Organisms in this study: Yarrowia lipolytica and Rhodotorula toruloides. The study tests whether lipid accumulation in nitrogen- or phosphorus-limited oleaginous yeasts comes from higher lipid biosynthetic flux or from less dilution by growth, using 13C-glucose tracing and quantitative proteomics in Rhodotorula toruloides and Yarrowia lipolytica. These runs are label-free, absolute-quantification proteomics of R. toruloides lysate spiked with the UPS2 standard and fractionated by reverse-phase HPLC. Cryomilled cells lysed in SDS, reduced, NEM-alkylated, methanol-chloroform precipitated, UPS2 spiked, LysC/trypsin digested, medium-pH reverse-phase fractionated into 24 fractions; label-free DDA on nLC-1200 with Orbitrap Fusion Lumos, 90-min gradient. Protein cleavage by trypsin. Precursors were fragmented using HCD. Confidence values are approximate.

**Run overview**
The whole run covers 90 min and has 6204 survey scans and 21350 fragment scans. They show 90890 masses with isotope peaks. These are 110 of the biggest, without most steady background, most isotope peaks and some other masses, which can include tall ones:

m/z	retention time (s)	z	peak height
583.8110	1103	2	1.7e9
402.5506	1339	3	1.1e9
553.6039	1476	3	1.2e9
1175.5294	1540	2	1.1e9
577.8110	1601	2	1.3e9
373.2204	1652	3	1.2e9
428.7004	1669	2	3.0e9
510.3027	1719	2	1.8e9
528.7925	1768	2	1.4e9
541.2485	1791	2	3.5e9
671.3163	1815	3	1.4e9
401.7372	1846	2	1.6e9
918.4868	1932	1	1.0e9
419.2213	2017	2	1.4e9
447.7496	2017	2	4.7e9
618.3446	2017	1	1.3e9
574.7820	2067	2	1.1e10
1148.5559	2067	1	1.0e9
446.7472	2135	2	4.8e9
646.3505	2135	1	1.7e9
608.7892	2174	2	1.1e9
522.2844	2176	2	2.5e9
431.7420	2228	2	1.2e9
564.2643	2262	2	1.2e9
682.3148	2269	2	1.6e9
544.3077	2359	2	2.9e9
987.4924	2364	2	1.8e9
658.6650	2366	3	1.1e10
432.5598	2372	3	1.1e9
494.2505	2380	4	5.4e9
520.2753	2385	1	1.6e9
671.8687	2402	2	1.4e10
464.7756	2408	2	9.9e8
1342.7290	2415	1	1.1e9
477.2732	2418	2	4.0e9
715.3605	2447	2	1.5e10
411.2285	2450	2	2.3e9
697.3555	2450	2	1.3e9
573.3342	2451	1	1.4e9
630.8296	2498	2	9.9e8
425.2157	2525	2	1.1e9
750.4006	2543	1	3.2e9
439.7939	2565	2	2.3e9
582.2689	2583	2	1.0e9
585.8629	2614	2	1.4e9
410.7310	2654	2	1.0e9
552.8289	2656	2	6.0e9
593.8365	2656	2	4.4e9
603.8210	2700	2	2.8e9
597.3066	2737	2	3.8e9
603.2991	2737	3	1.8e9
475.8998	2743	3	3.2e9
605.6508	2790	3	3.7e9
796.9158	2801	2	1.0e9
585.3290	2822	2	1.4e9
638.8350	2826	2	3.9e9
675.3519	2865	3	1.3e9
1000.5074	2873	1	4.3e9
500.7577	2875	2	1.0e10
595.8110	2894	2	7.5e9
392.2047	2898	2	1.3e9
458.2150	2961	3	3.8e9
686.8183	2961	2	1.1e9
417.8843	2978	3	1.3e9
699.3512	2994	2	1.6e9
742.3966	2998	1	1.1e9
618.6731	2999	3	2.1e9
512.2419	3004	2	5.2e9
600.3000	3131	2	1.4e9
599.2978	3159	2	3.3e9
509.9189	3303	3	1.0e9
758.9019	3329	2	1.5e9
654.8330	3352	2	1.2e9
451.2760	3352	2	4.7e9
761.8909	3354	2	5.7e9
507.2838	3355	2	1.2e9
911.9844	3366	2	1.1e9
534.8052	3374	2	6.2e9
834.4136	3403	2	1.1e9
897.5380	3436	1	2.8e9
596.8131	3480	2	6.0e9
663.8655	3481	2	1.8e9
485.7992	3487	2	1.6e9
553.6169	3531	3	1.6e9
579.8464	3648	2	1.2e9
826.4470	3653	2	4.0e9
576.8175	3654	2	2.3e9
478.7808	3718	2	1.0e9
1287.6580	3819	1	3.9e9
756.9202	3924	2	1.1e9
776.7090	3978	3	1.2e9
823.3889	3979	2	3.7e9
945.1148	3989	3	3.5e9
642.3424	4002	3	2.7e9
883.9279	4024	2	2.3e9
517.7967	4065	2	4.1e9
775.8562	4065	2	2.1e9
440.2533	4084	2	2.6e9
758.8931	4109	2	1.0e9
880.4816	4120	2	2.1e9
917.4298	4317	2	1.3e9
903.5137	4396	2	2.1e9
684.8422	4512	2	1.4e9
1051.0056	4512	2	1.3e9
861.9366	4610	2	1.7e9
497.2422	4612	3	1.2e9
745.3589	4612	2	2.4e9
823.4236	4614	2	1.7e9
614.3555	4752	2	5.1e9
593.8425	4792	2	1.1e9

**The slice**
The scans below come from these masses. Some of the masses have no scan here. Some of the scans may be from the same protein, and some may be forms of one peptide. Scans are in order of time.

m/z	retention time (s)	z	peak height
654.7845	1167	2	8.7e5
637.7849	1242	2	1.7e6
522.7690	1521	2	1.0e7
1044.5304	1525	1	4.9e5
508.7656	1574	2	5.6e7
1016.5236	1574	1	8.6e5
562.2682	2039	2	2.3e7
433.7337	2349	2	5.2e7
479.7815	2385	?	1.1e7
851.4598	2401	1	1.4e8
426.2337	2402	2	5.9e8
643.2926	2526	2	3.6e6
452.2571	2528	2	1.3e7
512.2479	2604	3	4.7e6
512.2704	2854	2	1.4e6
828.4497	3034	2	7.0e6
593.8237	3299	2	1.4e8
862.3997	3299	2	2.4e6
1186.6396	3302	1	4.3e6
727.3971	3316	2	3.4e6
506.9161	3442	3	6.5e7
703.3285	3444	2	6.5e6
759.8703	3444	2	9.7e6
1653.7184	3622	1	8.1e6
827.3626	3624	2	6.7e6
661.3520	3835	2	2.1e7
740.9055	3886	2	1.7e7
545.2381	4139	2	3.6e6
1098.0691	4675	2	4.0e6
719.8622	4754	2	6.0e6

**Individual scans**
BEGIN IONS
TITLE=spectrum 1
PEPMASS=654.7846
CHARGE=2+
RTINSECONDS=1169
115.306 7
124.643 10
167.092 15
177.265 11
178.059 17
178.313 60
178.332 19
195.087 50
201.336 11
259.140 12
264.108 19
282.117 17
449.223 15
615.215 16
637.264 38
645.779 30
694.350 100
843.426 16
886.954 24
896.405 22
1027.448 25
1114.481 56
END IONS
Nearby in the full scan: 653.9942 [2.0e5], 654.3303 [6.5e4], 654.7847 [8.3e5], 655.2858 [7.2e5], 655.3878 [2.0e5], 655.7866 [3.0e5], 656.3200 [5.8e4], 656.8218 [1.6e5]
Ions assigned:
1027.448 → y9
282.117 → b3
264.108 → b3-H2O
645.779 → precursor-H2O++
Match: SGHSM(+15.99)TAYSSHK
Conf.: 60%
Next best: none in contention
Protein: Tip elongation aberrant protein 1 (YALI1_D27500g, A0A1D8NFM0, Yarrowia lipolytica), if the peptide is right

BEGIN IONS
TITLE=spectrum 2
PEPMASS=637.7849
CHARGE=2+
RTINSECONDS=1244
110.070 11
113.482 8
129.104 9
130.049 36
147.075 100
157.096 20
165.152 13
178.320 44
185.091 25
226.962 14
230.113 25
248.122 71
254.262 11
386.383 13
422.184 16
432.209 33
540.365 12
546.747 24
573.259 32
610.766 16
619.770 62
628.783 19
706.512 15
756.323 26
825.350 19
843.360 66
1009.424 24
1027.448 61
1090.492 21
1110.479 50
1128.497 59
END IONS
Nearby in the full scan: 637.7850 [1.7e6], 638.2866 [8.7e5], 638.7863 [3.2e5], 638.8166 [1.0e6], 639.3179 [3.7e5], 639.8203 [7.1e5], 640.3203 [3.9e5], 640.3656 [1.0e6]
Ions assigned:
147.075 → y1
248.122 → y2
432.209 → y4
1090.492 → y10
185.091 → b2
756.323 → b7
843.360 → b8
422.184 → b8++
1027.448 → b10
1128.497 → b11
130.049 → y1-NH3
230.113 → y2-H2O
825.350 → b8-H2O
1009.424 → b10-H2O
1110.479 → b11-H2O
157.096 → a2
628.783 → precursor-H2O++
110.070 → immonium H
Match: SPSSPHYSPSTQ
Conf.: 85%
Next best: none in contention
Protein: BY PROTMAP: gi|342320571|gb|EGU12511.1| GDSL Lipase/Acylhydrolase [Rhodotorula glutinis ATCC 204091] (FGENESH: predicted gene_7.33, A0A0K3CGU2)

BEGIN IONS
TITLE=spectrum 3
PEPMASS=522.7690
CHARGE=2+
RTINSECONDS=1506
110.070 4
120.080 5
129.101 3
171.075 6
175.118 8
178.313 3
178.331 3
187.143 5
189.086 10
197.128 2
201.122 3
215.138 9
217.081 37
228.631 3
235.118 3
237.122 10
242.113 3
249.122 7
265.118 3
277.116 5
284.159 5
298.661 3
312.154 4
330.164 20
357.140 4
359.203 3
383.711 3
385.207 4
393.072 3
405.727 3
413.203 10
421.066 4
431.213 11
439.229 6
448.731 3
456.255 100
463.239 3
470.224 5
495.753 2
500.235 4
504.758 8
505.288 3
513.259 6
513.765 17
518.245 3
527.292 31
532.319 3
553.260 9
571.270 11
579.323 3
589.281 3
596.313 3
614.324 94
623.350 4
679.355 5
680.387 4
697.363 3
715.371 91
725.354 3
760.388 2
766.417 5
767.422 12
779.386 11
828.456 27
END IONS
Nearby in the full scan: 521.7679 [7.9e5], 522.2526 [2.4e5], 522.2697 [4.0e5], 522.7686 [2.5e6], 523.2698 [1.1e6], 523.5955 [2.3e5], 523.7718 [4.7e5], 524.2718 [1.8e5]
Ions assigned:
175.118 → y1
359.203 → y3
456.255 → y4
527.292 → y5
614.324 → y6
715.371 → y7
828.456 → y8
217.081 → b2
330.164 → b3
431.213 → b4
518.245 → b5
589.281 → b6
439.229 → y4-NH3
596.313 → y6-H2O
298.661 → y6-H2O++
697.363 → y7-H2O
405.727 → y8-H2O++
463.239 → y9-H2O++
312.154 → b3-H2O
413.203 → b4-H2O
500.235 → b5-H2O
571.270 → b6-H2O
189.086 → a2
513.765 → precursor-H2O++
187.143 → internal LT-CO
197.128 → internal LT-H2O
215.138 → internal LT
Match: TDLTSAPPSR
Conf.: 99%
Next best: none in contention
Protein: BY PROTMAP: gi|342320571|gb|EGU12511.1| GDSL Lipase/Acylhydrolase [Rhodotorula glutinis ATCC 204091] (FGENESH: predicted gene_7.33, A0A0K3CGU2)

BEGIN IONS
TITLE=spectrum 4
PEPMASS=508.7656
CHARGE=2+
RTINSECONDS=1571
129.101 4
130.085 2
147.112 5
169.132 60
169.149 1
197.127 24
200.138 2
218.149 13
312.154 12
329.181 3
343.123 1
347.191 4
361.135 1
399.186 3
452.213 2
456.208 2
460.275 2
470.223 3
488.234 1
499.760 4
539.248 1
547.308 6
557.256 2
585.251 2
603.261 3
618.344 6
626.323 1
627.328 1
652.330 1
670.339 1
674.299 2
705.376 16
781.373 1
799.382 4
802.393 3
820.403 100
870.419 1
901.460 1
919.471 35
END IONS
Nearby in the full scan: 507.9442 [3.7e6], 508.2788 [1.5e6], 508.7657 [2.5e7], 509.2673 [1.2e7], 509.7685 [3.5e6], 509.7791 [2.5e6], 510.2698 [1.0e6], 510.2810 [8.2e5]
Ions assigned:
147.112 → y1
218.149 → y2
347.191 → y3
460.275 → y4
547.308 → y5
618.344 → y6
705.376 → y7
820.403 → y8
919.471 → y9
197.127 → b2
312.154 → b3
399.186 → b4
470.223 → b5
557.256 → b6
670.339 → b7
799.382 → b8
870.419 → b9
129.101 → y1-H2O
130.085 → y1-NH3
200.138 → y2-H2O
329.181 → y3-H2O
802.393 → y8-H2O
901.460 → y9-H2O
452.213 → b5-H2O
539.248 → b6-H2O
652.330 → b7-H2O
781.373 → b8-H2O
169.132 → a2
499.760 → precursor-H2O++
361.135 → internal DSAS
Match: PVDSASLEAK
Conf.: 99%
Next best: none in contention
Protein: RHTO0S03e11518g1_1 (RHTO0S_03e11518g, A0A061ANA0)

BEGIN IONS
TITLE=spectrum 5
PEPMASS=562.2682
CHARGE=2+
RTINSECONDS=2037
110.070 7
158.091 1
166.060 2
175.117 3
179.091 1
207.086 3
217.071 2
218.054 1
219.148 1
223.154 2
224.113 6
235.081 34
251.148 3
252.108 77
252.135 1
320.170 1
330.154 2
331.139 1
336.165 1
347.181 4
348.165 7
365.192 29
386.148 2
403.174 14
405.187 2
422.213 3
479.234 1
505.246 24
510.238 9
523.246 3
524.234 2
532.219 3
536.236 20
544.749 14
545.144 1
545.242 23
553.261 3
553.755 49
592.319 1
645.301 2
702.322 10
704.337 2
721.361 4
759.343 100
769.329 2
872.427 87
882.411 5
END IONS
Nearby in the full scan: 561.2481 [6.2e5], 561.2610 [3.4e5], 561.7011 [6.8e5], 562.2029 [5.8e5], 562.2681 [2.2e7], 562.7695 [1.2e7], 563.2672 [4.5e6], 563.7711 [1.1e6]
Ions assigned:
175.117 → y1
403.174 → y2
532.219 → y3
645.301 → y4
702.322 → y5
759.343 → y6
872.427 → y7
505.246 → y8++
252.108 → b2
365.192 → b3
422.213 → b4
479.234 → b5
592.319 → b6
721.361 → b7
158.091 → y1-NH3
386.148 → y2-NH3
235.081 → b2-NH3
347.181 → b3-H2O
348.165 → b3-NH3
405.187 → b4-NH3
704.337 → b7-NH3
224.113 → a2
553.261 → precursor-H2O++
553.755 → precursor-NH3++
223.154 → internal HL-CO
251.148 → internal HL
110.070 → immonium H
Match: NHLGGIEC(+125.05)R
Conf.: 99%
Next best: none in contention
Protein: BY PROTMAP: gi|342320986|gb|EGU12924.1| Splicing factor 3a [Rhodotorula glutinis ATCC 204091] (FGENESH: predicted gene_5.416, A0A0K3CEN4)

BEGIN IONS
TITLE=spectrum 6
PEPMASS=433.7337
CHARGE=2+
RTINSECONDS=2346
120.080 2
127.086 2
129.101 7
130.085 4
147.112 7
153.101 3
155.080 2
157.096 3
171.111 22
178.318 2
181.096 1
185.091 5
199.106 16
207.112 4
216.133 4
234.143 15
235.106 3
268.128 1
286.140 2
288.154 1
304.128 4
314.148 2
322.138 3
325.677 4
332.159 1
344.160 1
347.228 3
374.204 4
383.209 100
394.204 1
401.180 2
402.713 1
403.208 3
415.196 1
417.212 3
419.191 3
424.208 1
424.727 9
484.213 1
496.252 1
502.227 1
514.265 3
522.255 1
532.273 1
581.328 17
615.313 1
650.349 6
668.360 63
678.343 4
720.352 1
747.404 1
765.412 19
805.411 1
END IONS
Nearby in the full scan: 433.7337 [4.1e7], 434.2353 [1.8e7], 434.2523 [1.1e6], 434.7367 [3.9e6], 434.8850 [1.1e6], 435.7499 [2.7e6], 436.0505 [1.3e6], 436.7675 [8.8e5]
Ions assigned:
147.112 → y1
234.143 → y2
347.228 → y3
581.328 → y5
668.360 → y6
765.412 → y7
383.209 → y7++
199.106 → b2
286.140 → b3
720.352 → b7
129.101 → y1-H2O
130.085 → y1-NH3
216.133 → y2-H2O
650.349 → y6-H2O
325.677 → y6-H2O++
747.404 → y7-H2O
374.204 → y7-H2O++
181.096 → b2-H2O
268.128 → b3-H2O
415.196 → b4-H2O
502.227 → b5-H2O
615.313 → b6-H2O
171.111 → a2
424.727 → precursor-H2O++
157.096 → internal PS-CO
185.091 → internal PS
207.112 → internal SF-CO
235.106 → internal SF
288.154 → internal SIS
304.128 → internal SFS-H2O
314.148 → internal PSF-H2O
322.138 → internal SFS
332.159 → internal PSF
419.191 → internal PSFS
532.273 → internal PSFSI
120.080 → immonium F
Match: TPSFSISK
Conf.: 99%
Next best: none in contention
Protein: Uncharacterized protein (FGENESH: predicted gene_13.75, A0A0K3CL62)

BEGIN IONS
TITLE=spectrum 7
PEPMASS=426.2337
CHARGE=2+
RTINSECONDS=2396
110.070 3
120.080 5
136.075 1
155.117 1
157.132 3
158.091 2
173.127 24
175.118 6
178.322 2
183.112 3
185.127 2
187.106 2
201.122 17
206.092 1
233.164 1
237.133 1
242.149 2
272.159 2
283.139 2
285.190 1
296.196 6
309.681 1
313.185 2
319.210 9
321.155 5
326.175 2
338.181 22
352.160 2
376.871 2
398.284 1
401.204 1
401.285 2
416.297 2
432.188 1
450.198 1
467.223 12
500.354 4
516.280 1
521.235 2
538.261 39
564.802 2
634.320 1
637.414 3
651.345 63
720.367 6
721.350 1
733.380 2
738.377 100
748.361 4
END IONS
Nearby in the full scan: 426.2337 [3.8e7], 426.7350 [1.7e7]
Ions assigned:
175.118 → y1
338.181 → y2
467.223 → y3
538.261 → y4
651.345 → y5
326.175 → y5++
738.377 → y6
201.122 → b2
158.091 → y1-NH3
321.155 → y2-NH3
450.198 → y3-NH3
521.235 → y4-NH3
634.320 → y5-NH3
720.367 → y6-H2O
721.350 → y6-NH3
183.112 → b2-H2O
296.196 → b3-H2O
173.127 → a2
157.132 → internal LA-CO
185.127 → internal LA
272.159 → internal SLA
401.204 → internal SLAE
136.075 → immonium Y
Match: ISLAEYR
Conf.: 99%
Next best: none in contention
Protein: RHTO0S18e01222g2_1 (RHTO0S_18e01222g, A0A061BN53)

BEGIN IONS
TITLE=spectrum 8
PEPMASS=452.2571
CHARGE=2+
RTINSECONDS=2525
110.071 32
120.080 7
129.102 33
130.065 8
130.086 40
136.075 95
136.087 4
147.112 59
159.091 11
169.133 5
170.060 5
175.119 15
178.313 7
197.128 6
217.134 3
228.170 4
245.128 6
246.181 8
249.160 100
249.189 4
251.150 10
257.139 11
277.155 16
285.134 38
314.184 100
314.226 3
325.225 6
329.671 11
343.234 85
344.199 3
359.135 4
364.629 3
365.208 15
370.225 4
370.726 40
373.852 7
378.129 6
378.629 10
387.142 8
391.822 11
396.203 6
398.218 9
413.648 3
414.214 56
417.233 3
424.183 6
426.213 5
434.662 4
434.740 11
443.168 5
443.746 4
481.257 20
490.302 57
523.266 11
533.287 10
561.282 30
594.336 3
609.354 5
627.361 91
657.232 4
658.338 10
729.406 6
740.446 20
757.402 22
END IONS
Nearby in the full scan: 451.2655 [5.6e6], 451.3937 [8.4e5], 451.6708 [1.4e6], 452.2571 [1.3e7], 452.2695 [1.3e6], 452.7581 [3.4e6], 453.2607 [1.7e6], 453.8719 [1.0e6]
Ions assigned:
147.112 → y1
246.181 → y2
343.234 → y3
490.302 → y4
627.361 → y5
314.184 → y5++
740.446 → y6
370.726 → y6++
277.155 → b2
414.214 → b3
561.282 → b4
658.338 → b5
329.671 → b5++
757.402 → b6
129.102 → y1-H2O
130.086 → y1-NH3
228.170 → y2-H2O
325.225 → y3-H2O
396.203 → b3-H2O
249.160 → a2
533.287 → a4
729.406 → a6
443.746 → precursor-NH3++
169.133 → internal PV-CO
197.128 → internal PV
217.134 → internal FP-CO
245.128 → internal FP
251.150 → internal LH
257.139 → internal HF-CO
285.134 → internal HF
344.199 → internal FPV
398.218 → internal LHF
481.257 → internal HFPV
110.071 → immonium H
120.080 → immonium F
136.075 → immonium Y
Match: YLHFPVK
Conf.: 99%
Next best: none in contention
Protein: Uncharacterized protein (FGENESH: predicted gene_13.75, A0A0K3CL62)

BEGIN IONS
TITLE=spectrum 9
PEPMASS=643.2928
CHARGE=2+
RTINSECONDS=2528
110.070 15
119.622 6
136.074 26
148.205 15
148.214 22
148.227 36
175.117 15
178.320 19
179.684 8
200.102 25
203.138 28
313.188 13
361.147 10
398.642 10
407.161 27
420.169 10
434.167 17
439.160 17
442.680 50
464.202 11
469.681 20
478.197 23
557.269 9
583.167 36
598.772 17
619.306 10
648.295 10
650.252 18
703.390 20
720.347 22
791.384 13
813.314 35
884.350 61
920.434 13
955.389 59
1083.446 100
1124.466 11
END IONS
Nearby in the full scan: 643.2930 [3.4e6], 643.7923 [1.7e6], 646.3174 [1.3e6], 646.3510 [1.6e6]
Ions assigned:
203.138 → y2
439.160 → b4
650.252 → b6
813.314 → b7
407.161 → b7++
884.350 → b8
442.680 → b8++
955.389 → b9
478.197 → b9++
1083.446 → b10
598.772 → b11++
313.188 → y3-H2O
619.306 → y6-NH3
434.167 → b8-NH3++
469.681 → b9-NH3++
200.102 → internal AQ
110.070 → immonium H
136.074 → immonium Y
Match: DAHDPNYAAQLA
Conf.: 99%
Next best: none in contention
Protein: BY PROTMAP: gi|342320986|gb|EGU12924.1| Splicing factor 3a [Rhodotorula glutinis ATCC 204091] (FGENESH: predicted gene_5.416, A0A0K3CEN4)

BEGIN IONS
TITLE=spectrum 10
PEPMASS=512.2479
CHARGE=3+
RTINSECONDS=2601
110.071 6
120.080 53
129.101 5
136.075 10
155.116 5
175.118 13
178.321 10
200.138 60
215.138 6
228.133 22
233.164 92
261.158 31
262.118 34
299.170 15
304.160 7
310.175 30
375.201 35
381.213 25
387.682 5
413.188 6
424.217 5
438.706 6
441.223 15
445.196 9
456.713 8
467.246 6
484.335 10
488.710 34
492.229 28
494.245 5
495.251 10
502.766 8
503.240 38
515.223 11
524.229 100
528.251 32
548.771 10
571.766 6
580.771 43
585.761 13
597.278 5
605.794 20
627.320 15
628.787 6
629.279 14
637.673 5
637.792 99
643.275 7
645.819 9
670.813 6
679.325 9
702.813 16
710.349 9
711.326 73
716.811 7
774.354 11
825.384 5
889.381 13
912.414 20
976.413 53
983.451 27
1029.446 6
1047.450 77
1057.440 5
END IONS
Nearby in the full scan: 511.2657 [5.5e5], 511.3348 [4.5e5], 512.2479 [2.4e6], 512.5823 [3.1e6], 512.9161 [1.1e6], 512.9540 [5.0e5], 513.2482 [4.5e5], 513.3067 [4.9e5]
Ions assigned:
175.118 → y1
304.160 → y2
441.223 → y3
528.251 → y4
627.320 → y5
774.354 → y6
387.682 → y6++
889.381 → y7
445.196 → y7++
976.413 → y8
488.710 → y8++
1047.450 → y9
524.229 → y9++
580.771 → y10++
637.792 → y11++
711.326 → y12++
261.158 → b2
375.201 → b3
825.384 → y7-CH4SO
912.414 → y8-CH4SO
456.713 → y8-CH4SO++
983.451 → y9-CH4SO
1029.446 → y9-H2O
492.229 → y9-CH4SO++
515.223 → y9-H2O++
548.771 → y10-CH4SO++
571.766 → y10-H2O++
605.794 → y11-CH4SO++
628.787 → y11-H2O++
629.279 → y11-NH3++
679.325 → y12-CH4SO++
702.813 → y12-NH3++
233.164 → a2
200.138 → internal NI-CO
228.133 → internal NI
262.118 → internal FN
299.170 → internal NIA
110.071 → immonium H
120.080 → immonium F
Match: IFNIASDM(+15.99)VSHER
Conf.: 99%
Next best: none in contention
Protein: BY PROTMAP: gi|342320571|gb|EGU12511.1| GDSL Lipase/Acylhydrolase [Rhodotorula glutinis ATCC 204091] (FGENESH: predicted gene_7.33, A0A0K3CGU2)

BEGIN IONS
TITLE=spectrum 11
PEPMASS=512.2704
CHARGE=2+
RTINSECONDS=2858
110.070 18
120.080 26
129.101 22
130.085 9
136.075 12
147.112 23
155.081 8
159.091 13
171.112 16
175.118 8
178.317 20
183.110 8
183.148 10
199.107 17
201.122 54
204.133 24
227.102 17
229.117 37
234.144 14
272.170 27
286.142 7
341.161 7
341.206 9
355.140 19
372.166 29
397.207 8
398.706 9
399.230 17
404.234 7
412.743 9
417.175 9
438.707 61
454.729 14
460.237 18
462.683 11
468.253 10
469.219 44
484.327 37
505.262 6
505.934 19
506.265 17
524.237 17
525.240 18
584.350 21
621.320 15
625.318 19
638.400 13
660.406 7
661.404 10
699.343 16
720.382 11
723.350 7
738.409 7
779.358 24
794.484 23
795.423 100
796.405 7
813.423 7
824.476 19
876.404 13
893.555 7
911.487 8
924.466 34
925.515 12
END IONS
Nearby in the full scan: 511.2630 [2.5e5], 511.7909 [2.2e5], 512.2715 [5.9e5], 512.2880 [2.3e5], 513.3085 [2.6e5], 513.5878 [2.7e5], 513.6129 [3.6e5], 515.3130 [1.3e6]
Ions assigned:
147.112 → y1
397.207 → y3
625.318 → y5
738.409 → y6
795.423 → y7
229.117 → b2
286.142 → b3
399.230 → b4
129.101 → y1-H2O
130.085 → y1-NH3
720.382 → y6-H2O
201.122 → a2
136.075 → immonium Y
Match: DLGIVESYK
Conf.: 98%
Next best: none in contention
Protein: CCT-beta (B0I71DRAFT_128407, A0A1D8NMX5, Yarrowia lipolytica)

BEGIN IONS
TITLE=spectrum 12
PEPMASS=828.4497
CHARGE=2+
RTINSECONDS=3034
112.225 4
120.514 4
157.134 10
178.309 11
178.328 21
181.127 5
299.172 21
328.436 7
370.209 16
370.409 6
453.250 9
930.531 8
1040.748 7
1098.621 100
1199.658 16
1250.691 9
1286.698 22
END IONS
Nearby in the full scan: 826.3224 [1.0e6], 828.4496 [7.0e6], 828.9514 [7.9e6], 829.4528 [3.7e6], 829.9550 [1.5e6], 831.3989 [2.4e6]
Ions assigned:
930.531 → y9
1098.621 → y11
1199.658 → y12
1286.698 → y13
299.172 → b3
370.209 → b4
157.134 → a2
Match: AINASTPASAVVEVQAK
Conf.: 90%
Next best: none in contention
Protein: Inner centromere protein ARK-binding domain-containing protein (FGENESH: predicted gene_2.150, A0A0K3C9C2)

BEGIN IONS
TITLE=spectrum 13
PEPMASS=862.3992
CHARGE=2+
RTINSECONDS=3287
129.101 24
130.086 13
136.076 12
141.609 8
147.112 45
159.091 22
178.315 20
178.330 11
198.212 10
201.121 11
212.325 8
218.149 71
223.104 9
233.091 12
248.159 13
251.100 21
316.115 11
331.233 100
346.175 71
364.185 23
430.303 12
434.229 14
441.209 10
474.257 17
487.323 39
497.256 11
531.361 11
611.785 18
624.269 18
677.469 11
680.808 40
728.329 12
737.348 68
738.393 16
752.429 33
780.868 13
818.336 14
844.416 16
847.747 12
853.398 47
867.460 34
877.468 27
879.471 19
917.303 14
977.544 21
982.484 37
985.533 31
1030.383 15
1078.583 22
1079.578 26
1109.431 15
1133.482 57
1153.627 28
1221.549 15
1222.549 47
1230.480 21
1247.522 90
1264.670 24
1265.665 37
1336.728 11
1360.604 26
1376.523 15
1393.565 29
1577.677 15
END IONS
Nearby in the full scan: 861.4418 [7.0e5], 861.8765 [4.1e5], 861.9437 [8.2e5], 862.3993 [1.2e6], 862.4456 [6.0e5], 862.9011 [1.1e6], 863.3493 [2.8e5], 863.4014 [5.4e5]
Ions assigned:
147.112 → y1
218.149 → y2
331.233 → y3
430.303 → y4
487.323 → y5
752.429 → y7
867.460 → y8
434.229 → y8++
982.484 → y9
1133.482 → y10
1247.522 → y11
624.269 → y11++
1360.604 → y12
680.808 → y12++
737.348 → y13++
780.868 → y14++
251.100 → b2
364.185 → b3
1109.431 → b9
1393.565 → b12
1577.677 → b14
129.101 → y1-H2O
130.086 → y1-NH3
201.121 → y2-NH3
1230.480 → y11-NH3
233.091 → b2-H2O
346.175 → b3-H2O
1376.523 → b12-NH3
223.104 → a2
853.398 → precursor-H2O++
136.076 → immonium Y
Match: YSLLNC(+47.98)DDHQGVLAK
Conf.: 90%
Next best: none in contention
Protein: RHTO0S08e00540g1_1 (RHTO0S_08e00540g, A0A061B1K1)

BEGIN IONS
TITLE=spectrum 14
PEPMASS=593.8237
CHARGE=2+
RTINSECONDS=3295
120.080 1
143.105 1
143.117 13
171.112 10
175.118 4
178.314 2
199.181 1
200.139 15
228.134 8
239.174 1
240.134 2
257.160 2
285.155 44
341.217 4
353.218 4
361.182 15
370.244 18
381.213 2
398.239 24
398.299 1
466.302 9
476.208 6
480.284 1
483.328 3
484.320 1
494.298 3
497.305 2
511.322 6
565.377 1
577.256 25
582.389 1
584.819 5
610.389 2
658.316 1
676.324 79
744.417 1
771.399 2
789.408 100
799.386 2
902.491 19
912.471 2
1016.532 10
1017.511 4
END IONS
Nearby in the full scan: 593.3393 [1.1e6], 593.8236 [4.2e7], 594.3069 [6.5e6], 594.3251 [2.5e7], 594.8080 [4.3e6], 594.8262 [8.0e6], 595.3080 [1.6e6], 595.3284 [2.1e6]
Ions assigned:
175.118 → y1
361.182 → y3
476.208 → y4
577.256 → y5
676.324 → y6
789.408 → y7
902.491 → y8
1016.532 → y9
171.112 → b2
285.155 → b3
398.239 → b4
511.322 → b5
610.389 → b6
658.316 → y6-H2O
771.399 → y7-H2O
381.213 → b4-NH3
494.298 → b5-NH3
143.117 → a2
257.160 → a3
370.244 → a4
483.328 → a5
584.819 → precursor-H2O++
200.139 → internal LN-CO
228.134 → internal LN
341.217 → internal LNI
Match: GLNIIVTDGER
Conf.: 99%
Next best: none in contention
Protein: RHTO0S03e05490g1_1 (RHTO0S_03e05490g, A0A061AS41)

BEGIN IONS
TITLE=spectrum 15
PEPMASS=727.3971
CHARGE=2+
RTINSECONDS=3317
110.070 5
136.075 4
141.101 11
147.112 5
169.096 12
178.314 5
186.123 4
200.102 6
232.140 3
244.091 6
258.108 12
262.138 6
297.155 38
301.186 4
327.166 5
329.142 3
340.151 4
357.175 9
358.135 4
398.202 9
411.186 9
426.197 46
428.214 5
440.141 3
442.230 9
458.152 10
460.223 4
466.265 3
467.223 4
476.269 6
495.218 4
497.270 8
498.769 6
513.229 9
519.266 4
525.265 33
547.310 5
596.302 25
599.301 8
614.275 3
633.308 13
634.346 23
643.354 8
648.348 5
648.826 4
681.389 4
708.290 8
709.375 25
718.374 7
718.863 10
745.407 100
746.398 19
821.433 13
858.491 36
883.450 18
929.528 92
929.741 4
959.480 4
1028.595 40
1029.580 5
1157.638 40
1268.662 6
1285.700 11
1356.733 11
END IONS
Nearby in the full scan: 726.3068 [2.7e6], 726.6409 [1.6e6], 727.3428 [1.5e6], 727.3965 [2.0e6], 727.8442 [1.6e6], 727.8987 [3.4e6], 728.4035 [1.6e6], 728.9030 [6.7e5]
Ions assigned:
147.112 → y1
262.138 → y2
476.269 → y4
547.310 → y5
648.348 → y6
745.407 → y7
858.491 → y8
929.528 → y9
1028.595 → y10
1157.638 → y11
1285.700 → y12
643.354 → y12++
1356.733 → y13
169.096 → b2
297.155 → b3
426.197 → b4
525.265 → b5
596.302 → b6
1268.662 → y12-NH3
634.346 → y12-H2O++
141.101 → a2
398.202 → a4
497.270 → a5
200.102 → internal AQ
258.108 → internal QE
329.142 → internal AQE
357.175 → internal QEV
428.214 → internal AQEV
599.301 → internal PTATLD
Match: PAQEVALPTATLDK
Conf.: 99%
Next best: none in contention
Protein: RHTO0S03e05490g1_1 (RHTO0S_03e05490g, A0A061AS41)

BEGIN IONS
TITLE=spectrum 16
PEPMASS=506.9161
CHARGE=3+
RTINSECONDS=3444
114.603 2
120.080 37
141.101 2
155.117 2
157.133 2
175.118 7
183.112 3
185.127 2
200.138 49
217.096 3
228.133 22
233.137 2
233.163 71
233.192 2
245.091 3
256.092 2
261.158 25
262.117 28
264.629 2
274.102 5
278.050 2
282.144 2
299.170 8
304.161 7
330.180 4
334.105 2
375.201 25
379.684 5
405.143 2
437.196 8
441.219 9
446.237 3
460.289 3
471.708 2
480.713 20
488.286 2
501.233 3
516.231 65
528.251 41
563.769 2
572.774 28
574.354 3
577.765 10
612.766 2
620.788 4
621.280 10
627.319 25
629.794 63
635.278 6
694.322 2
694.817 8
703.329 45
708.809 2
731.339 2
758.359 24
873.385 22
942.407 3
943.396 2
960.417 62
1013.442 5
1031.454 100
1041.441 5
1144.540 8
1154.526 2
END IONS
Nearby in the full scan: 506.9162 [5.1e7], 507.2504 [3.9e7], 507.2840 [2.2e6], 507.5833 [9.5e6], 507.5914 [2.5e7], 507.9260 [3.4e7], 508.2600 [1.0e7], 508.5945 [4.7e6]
Relative to scan 10, the neutral mass is about 16.00 Da lighter. The peaks in common include scan 10's b2, b3, y1, y2, y3, y4 and y5. Shifted by that mass, divided by the ion's charge: that scan's y6 to 758.359, y6++ to 379.684, y7 to 873.385, y7++ to 437.196, y8 to 960.417.
Ions assigned:
175.118 → y1
304.161 → y2
441.219 → y3
528.251 → y4
264.629 → y4++
627.319 → y5
758.359 → y6
379.684 → y6++
873.385 → y7
437.196 → y7++
960.417 → y8
480.713 → y8++
1031.454 → y9
516.231 → y9++
1144.540 → y10
572.774 → y10++
629.794 → y11++
703.329 → y12++
261.158 → b2
375.201 → b3
488.286 → b4
942.407 → y8-H2O
943.396 → y8-NH3
471.708 → y8-H2O++
1013.442 → y9-H2O
563.769 → y10-H2O++
620.788 → y11-H2O++
621.280 → y11-NH3++
694.322 → y12-H2O++
694.817 → y12-NH3++
233.163 → a2
460.289 → a4
157.133 → internal IA-CO
185.127 → internal IA
200.138 → internal NI-CO
228.133 → internal NI
256.092 → internal ASD-H2O
262.117 → internal FN
274.102 → internal ASD
299.170 → internal NIA
334.105 → internal SDM
405.143 → internal ASDM
446.237 → internal FNIA
120.080 → immonium F
Match: IFNIASDMVSHER
Conf.: 99%
Next best: none in contention
Protein: BY PROTMAP: gi|342320571|gb|EGU12511.1| GDSL Lipase/Acylhydrolase [Rhodotorula glutinis ATCC 204091] (FGENESH: predicted gene_7.33, A0A0K3CGU2)

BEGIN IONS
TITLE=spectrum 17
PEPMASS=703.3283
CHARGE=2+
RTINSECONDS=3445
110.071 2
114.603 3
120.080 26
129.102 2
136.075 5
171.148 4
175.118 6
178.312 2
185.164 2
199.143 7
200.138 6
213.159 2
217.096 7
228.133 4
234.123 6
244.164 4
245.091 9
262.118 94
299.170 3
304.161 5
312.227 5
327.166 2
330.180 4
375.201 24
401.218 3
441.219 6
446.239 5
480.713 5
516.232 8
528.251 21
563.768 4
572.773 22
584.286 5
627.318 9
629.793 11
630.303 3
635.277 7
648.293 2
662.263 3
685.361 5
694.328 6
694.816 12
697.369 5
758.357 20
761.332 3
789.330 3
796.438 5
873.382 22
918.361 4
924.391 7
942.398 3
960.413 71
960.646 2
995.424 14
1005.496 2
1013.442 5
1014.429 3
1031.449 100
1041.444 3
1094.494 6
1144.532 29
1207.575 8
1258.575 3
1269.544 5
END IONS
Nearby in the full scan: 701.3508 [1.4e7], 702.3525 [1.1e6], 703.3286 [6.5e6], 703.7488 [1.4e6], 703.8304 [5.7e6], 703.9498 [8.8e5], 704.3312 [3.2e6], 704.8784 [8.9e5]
Against scan 16, this peptide measures about 113.08 Da lighter. The two peak together, so the shorter may have broken off the longer in the ion source. The peaks in common include that scan's y7, y8, y8++, y9, y9++, y10, y10++ and y11++. Moved by the same mass: that scan's b3 to 262.118 (b2 here), b4 to 375.201 (b3 here).
Ions assigned:
175.118 → y1
304.161 → y2
441.219 → y3
528.251 → y4
627.318 → y5
758.357 → y6
873.382 → y7
960.413 → y8
480.713 → y8++
1031.449 → y9
516.232 → y9++
1144.532 → y10
572.773 → y10++
1258.575 → y11
629.793 → y11++
262.118 → b2
375.201 → b3
446.239 → b4
648.293 → b6
942.398 → y8-H2O
1013.442 → y9-H2O
1014.429 → y9-NH3
563.768 → y10-H2O++
245.091 → b2-NH3
761.332 → b7-H2O
234.123 → a2
694.328 → precursor-H2O++
694.816 → precursor-NH3++
200.138 → internal NI-CO
228.133 → internal NI
299.170 → internal NIA
110.071 → immonium H
120.080 → immonium F
Match: FNIASDMVSHER
Conf.: 99%
Next best: none in contention
Protein: BY PROTMAP: gi|342320571|gb|EGU12511.1| GDSL Lipase/Acylhydrolase [Rhodotorula glutinis ATCC 204091] (FGENESH: predicted gene_7.33, A0A0K3CGU2)

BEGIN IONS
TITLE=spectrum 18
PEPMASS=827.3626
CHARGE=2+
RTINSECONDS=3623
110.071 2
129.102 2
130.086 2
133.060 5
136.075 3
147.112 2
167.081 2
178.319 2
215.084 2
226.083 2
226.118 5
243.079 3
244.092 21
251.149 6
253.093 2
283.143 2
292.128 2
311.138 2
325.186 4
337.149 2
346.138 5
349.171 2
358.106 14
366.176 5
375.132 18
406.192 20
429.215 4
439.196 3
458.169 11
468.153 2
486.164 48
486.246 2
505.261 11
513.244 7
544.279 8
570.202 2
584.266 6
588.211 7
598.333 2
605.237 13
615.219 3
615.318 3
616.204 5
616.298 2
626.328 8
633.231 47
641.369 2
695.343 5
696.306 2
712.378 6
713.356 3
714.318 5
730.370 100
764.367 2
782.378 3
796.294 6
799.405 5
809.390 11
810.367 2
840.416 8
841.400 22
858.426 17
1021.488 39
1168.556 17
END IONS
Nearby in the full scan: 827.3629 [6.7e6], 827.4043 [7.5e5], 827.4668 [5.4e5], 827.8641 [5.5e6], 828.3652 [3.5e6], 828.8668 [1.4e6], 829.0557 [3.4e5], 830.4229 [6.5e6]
Ions assigned:
147.112 → y1
349.171 → y3
406.192 → y4
505.261 → y5
730.370 → y7
858.426 → y8
1021.488 → y9
1168.556 → y10
243.079 → b2
358.106 → b3
486.164 → b4
633.231 → b5
796.294 → b6
129.102 → y1-H2O
130.086 → y1-NH3
840.416 → y8-H2O
841.400 → y8-NH3
468.153 → b4-H2O
615.219 → b5-H2O
616.204 → b5-NH3
215.084 → a2
458.169 → a4
605.237 → a5
226.118 → internal QP
244.092 → internal DQ
283.143 → internal FY-CO
292.128 → internal YQ
311.138 → internal FY
325.186 → internal PQV
375.132 → internal MDQ
439.196 → internal QFY
584.266 → internal PQVGSD
136.075 → immonium Y
Match: (-17.03)-QMDQFYQPQVGSDK
Conf.: 99%
Next best: none in contention
Protein: a variant or close relative of RHTO0S18e01222g2_1 (RHTO0S_18e01222g, A0A061BN53)

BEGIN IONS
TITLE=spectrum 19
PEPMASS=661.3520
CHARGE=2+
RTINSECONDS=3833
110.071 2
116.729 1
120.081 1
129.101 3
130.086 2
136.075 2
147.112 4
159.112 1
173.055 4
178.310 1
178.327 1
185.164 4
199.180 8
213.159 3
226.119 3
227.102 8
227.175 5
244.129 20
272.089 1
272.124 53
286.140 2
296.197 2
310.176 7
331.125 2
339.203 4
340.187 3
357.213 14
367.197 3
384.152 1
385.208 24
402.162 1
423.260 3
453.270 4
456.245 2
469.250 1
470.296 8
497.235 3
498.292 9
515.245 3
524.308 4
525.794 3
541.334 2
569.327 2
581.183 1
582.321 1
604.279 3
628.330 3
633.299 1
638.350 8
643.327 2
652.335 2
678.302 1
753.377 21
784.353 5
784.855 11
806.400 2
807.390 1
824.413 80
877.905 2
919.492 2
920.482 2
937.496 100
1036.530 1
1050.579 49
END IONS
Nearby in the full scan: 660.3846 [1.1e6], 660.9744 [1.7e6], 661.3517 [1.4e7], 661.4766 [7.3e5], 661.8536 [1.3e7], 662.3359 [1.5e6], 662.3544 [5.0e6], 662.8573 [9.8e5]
Ions assigned: no ion series assigned
Match: unassigned

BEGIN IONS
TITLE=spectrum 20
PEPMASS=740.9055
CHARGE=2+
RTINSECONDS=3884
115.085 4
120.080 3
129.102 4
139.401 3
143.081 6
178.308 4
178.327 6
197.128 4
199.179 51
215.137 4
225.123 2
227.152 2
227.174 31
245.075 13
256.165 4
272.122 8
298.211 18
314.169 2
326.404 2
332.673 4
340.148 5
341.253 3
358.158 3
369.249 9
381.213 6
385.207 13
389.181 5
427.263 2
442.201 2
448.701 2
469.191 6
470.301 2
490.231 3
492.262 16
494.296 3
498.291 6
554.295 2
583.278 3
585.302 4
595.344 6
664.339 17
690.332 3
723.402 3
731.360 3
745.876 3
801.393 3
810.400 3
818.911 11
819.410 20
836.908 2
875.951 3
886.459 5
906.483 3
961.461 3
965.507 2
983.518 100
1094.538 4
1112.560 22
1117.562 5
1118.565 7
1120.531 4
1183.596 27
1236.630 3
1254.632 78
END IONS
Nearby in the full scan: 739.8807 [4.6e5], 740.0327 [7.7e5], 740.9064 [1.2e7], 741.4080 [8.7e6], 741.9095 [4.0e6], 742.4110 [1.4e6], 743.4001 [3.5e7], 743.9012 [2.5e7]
Ions assigned:
381.213 → y3
494.296 → y4
723.402 → y6
983.518 → y8
492.262 → y8++
1112.560 → y9
1183.596 → y10
1254.632 → y11
227.174 → b2
298.211 → b3
369.249 → b4
498.291 → b5
595.344 → b6
886.459 → b8
129.102 → y1-H2O
965.507 → y8-H2O
1236.630 → y11-H2O
199.179 → a2
341.253 → a4
115.085 → internal AA-CO
143.081 → internal AA
197.128 → internal TI-H2O
215.137 → internal TI
256.165 → internal IAA
272.122 → internal AAE
385.207 → internal IAAE
389.181 → internal PYQ
490.231 → internal PYQT
120.080 → immonium F
Match: LIAAEPYQTISFK
Conf.: 99%
Next best: none in contention
Protein: BY PROTMAP: gi|342320986|gb|EGU12924.1| Splicing factor 3a [Rhodotorula glutinis ATCC 204091] (FGENESH: predicted gene_5.416, A0A0K3CEN4)

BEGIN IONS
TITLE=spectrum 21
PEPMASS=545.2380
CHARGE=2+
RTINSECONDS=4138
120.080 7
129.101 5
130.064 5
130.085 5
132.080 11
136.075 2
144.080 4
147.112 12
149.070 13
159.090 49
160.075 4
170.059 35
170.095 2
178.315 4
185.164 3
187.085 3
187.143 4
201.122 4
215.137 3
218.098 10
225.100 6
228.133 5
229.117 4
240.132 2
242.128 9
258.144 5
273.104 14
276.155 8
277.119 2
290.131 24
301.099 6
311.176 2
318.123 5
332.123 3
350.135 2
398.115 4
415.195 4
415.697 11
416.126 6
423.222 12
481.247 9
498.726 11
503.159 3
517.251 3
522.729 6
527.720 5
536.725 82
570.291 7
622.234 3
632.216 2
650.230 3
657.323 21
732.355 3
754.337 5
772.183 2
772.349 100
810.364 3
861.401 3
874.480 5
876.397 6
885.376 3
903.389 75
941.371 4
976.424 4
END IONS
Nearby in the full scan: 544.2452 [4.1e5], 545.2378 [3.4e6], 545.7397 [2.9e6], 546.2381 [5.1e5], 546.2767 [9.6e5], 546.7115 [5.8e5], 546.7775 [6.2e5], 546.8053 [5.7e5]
Ions assigned:
147.112 → y1
276.155 → y2
423.222 → y3
570.291 → y4
657.323 → y5
772.349 → y6
903.389 → y7
318.123 → b2
129.101 → y1-H2O
130.085 → y1-NH3
258.144 → y2-H2O
754.337 → y6-H2O
885.376 → y7-H2O
290.131 → a2
536.725 → precursor-NH3++
277.119 → internal FE
332.123 → internal DSF-H2O
350.135 → internal DSF
120.080 → immonium F
159.090 → immonium W
Match: WMDSFFEK
Conf.: 99%
Next best: none in contention
Protein: Inner centromere protein ARK-binding domain-containing protein (FGENESH: predicted gene_2.150, A0A0K3C9C2)

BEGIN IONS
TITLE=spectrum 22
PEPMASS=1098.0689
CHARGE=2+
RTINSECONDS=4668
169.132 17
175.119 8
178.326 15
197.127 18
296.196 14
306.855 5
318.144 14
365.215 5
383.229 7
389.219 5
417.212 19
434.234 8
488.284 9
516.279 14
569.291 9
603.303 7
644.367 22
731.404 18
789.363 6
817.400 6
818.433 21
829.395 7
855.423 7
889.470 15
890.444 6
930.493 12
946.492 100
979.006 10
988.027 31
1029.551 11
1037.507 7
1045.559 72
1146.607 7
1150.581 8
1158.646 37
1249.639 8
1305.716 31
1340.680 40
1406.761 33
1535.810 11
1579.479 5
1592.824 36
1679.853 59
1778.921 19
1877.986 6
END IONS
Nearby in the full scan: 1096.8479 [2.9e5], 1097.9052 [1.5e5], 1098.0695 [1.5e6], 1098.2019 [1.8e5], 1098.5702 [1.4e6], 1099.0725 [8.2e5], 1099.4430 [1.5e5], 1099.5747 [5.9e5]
Ions assigned:
175.119 → y1
434.234 → y4
644.367 → y6
731.404 → y7
818.433 → y8
889.470 → y9
946.492 → y10
1045.559 → y11
1158.646 → y12
1305.716 → y13
1406.761 → y14
1535.810 → y15
1592.824 → y16
1679.853 → y17
1778.921 → y18
1877.986 → y19
988.027 → y20++
318.144 → b3
417.212 → b4
516.279 → b5
1150.581 → b11
1249.639 → b12
930.493 → y19-H2O++
389.219 → a4
488.284 → a5
169.132 → internal PV-CO
197.127 → internal PV
296.196 → internal PVV
383.229 → internal PVVS
569.291 → internal PVVSGE
Match: GYPVVSGETFIVGASSPITGTR
Conf.: 99%
Next best: none in contention
Protein: RHTO0S03e05490g1_1 (RHTO0S_03e05490g, A0A061AS41)

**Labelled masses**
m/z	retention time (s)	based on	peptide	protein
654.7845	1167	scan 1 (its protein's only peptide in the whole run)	SGHSM(+15.99)TAYSSHK (uncertain)	Tip elongation aberrant protein 1 (A0A1D8NFM0), if the peptide is right (rests on one peptide)
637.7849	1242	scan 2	SPSSPHYSPSTQ	BY PROTMAP: gi|342320571|gb|EGU12511.1| GDSL Lipase/Acylhydrolase [Rhodotorula glutinis ATCC 204091] (A0A0K3CGU2)
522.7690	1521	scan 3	TDLTSAPPSR	BY PROTMAP: gi|342320571|gb|EGU12511.1| GDSL Lipase/Acylhydrolase [Rhodotorula glutinis ATCC 204091] (A0A0K3CGU2)
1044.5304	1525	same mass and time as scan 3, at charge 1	TDLTSAPPSR	BY PROTMAP: gi|342320571|gb|EGU12511.1| GDSL Lipase/Acylhydrolase [Rhodotorula glutinis ATCC 204091] (A0A0K3CGU2)
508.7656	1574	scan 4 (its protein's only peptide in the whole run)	PVDSASLEAK	RHTO0S03e11518g1_1 (A0A061ANA0) (rests on one peptide)
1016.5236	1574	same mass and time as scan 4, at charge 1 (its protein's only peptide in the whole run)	PVDSASLEAK	RHTO0S03e11518g1_1 (A0A061ANA0) (rests on one peptide)
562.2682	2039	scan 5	NHLGGIEC(+125.05)R	BY PROTMAP: gi|342320986|gb|EGU12924.1| Splicing factor 3a [Rhodotorula glutinis ATCC 204091] (A0A0K3CEN4)
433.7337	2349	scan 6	TPSFSISK	Uncharacterized protein (A0A0K3CL62)
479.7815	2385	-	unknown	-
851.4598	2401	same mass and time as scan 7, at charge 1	ISLAEYR	RHTO0S18e01222g2_1 (A0A061BN53)
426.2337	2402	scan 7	ISLAEYR	RHTO0S18e01222g2_1 (A0A061BN53)
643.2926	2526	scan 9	DAHDPNYAAQLA	BY PROTMAP: gi|342320986|gb|EGU12924.1| Splicing factor 3a [Rhodotorula glutinis ATCC 204091] (A0A0K3CEN4)
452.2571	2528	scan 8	YLHFPVK	Uncharacterized protein (A0A0K3CL62)
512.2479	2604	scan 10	IFNIASDM(+15.99)VSHER	BY PROTMAP: gi|342320571|gb|EGU12511.1| GDSL Lipase/Acylhydrolase [Rhodotorula glutinis ATCC 204091] (A0A0K3CGU2)
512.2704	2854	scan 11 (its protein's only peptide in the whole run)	DLGIVESYK	CCT-beta (A0A1D8NMX5) (rests on one peptide)
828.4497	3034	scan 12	AINASTPASAVVEVQAK	Inner centromere protein ARK-binding domain-containing protein (A0A0K3C9C2)
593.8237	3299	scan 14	GLNIIVTDGER	RHTO0S03e05490g1_1 (A0A061AS41)
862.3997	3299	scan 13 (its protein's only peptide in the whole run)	YSLLNC(+47.98)DDHQGVLAK	RHTO0S08e00540g1_1 (A0A061B1K1) (rests on one peptide)
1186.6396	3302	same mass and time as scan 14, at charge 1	GLNIIVTDGER	RHTO0S03e05490g1_1 (A0A061AS41)
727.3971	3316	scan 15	PAQEVALPTATLDK	RHTO0S03e05490g1_1 (A0A061AS41)
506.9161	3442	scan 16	IFNIASDMVSHER	BY PROTMAP: gi|342320571|gb|EGU12511.1| GDSL Lipase/Acylhydrolase [Rhodotorula glutinis ATCC 204091] (A0A0K3CGU2)
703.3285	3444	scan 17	FNIASDMVSHER	BY PROTMAP: gi|342320571|gb|EGU12511.1| GDSL Lipase/Acylhydrolase [Rhodotorula glutinis ATCC 204091] (A0A0K3CGU2)
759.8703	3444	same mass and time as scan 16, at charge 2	IFNIASDMVSHER	BY PROTMAP: gi|342320571|gb|EGU12511.1| GDSL Lipase/Acylhydrolase [Rhodotorula glutinis ATCC 204091] (A0A0K3CGU2)
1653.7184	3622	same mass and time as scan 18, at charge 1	(-17.03)-QMDQFYQPQVGSDK	a variant or close relative of RHTO0S18e01222g2_1 (A0A061BN53)
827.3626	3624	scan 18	(-17.03)-QMDQFYQPQVGSDK	a variant or close relative of RHTO0S18e01222g2_1 (A0A061BN53)
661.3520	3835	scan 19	unknown	-
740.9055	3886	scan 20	LIAAEPYQTISFK	BY PROTMAP: gi|342320986|gb|EGU12924.1| Splicing factor 3a [Rhodotorula glutinis ATCC 204091] (A0A0K3CEN4)
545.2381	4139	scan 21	WMDSFFEK	Inner centromere protein ARK-binding domain-containing protein (A0A0K3C9C2)
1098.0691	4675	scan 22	GYPVVSGETFIVGASSPITGTR	RHTO0S03e05490g1_1 (A0A061AS41)
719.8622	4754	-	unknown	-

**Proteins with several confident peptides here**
- Scans 2, 3, 10, 16 and 17: 4 peptides of BY PROTMAP: gi|342320571|gb|EGU12511.1| GDSL Lipase/Acylhydrolase [Rhodotorula glutinis ATCC 204091] (FGENESH: predicted gene_7.33, A0A0K3CGU2). These scans cover residues 137-149, 231-240 and 539-550 of its 676 residues.
- Scans 5, 9 and 20: 3 peptides of BY PROTMAP: gi|342320986|gb|EGU12924.1| Splicing factor 3a [Rhodotorula glutinis ATCC 204091] (FGENESH: predicted gene_5.416, A0A0K3CEN4). These scans cover residues 64-72, 104-115 and 190-202 of its 235 residues.
- Scans 6 and 8: 2 peptides of Uncharacterized protein (FGENESH: predicted gene_13.75, A0A0K3CL62). These scans cover residues 96-102 and 207-214 of its 278 residues.
- Scans 7 and 18: 2 peptides of RHTO0S18e01222g2_1 (RHTO0S_18e01222g, A0A061BN53) or of its close relatives.
- Scans 12 and 21: 2 peptides of Inner centromere protein ARK-binding domain-containing protein (FGENESH: predicted gene_2.150, A0A0K3C9C2). These scans cover residues 34-41 and 778-794 of its 1320 residues.
- Scans 14, 15 and 22: 3 peptides of RHTO0S03e05490g1_1 (RHTO0S_03e05490g, A0A061AS41). These scans cover residues 8-21, 120-141 and 231-241 of its 383 residues.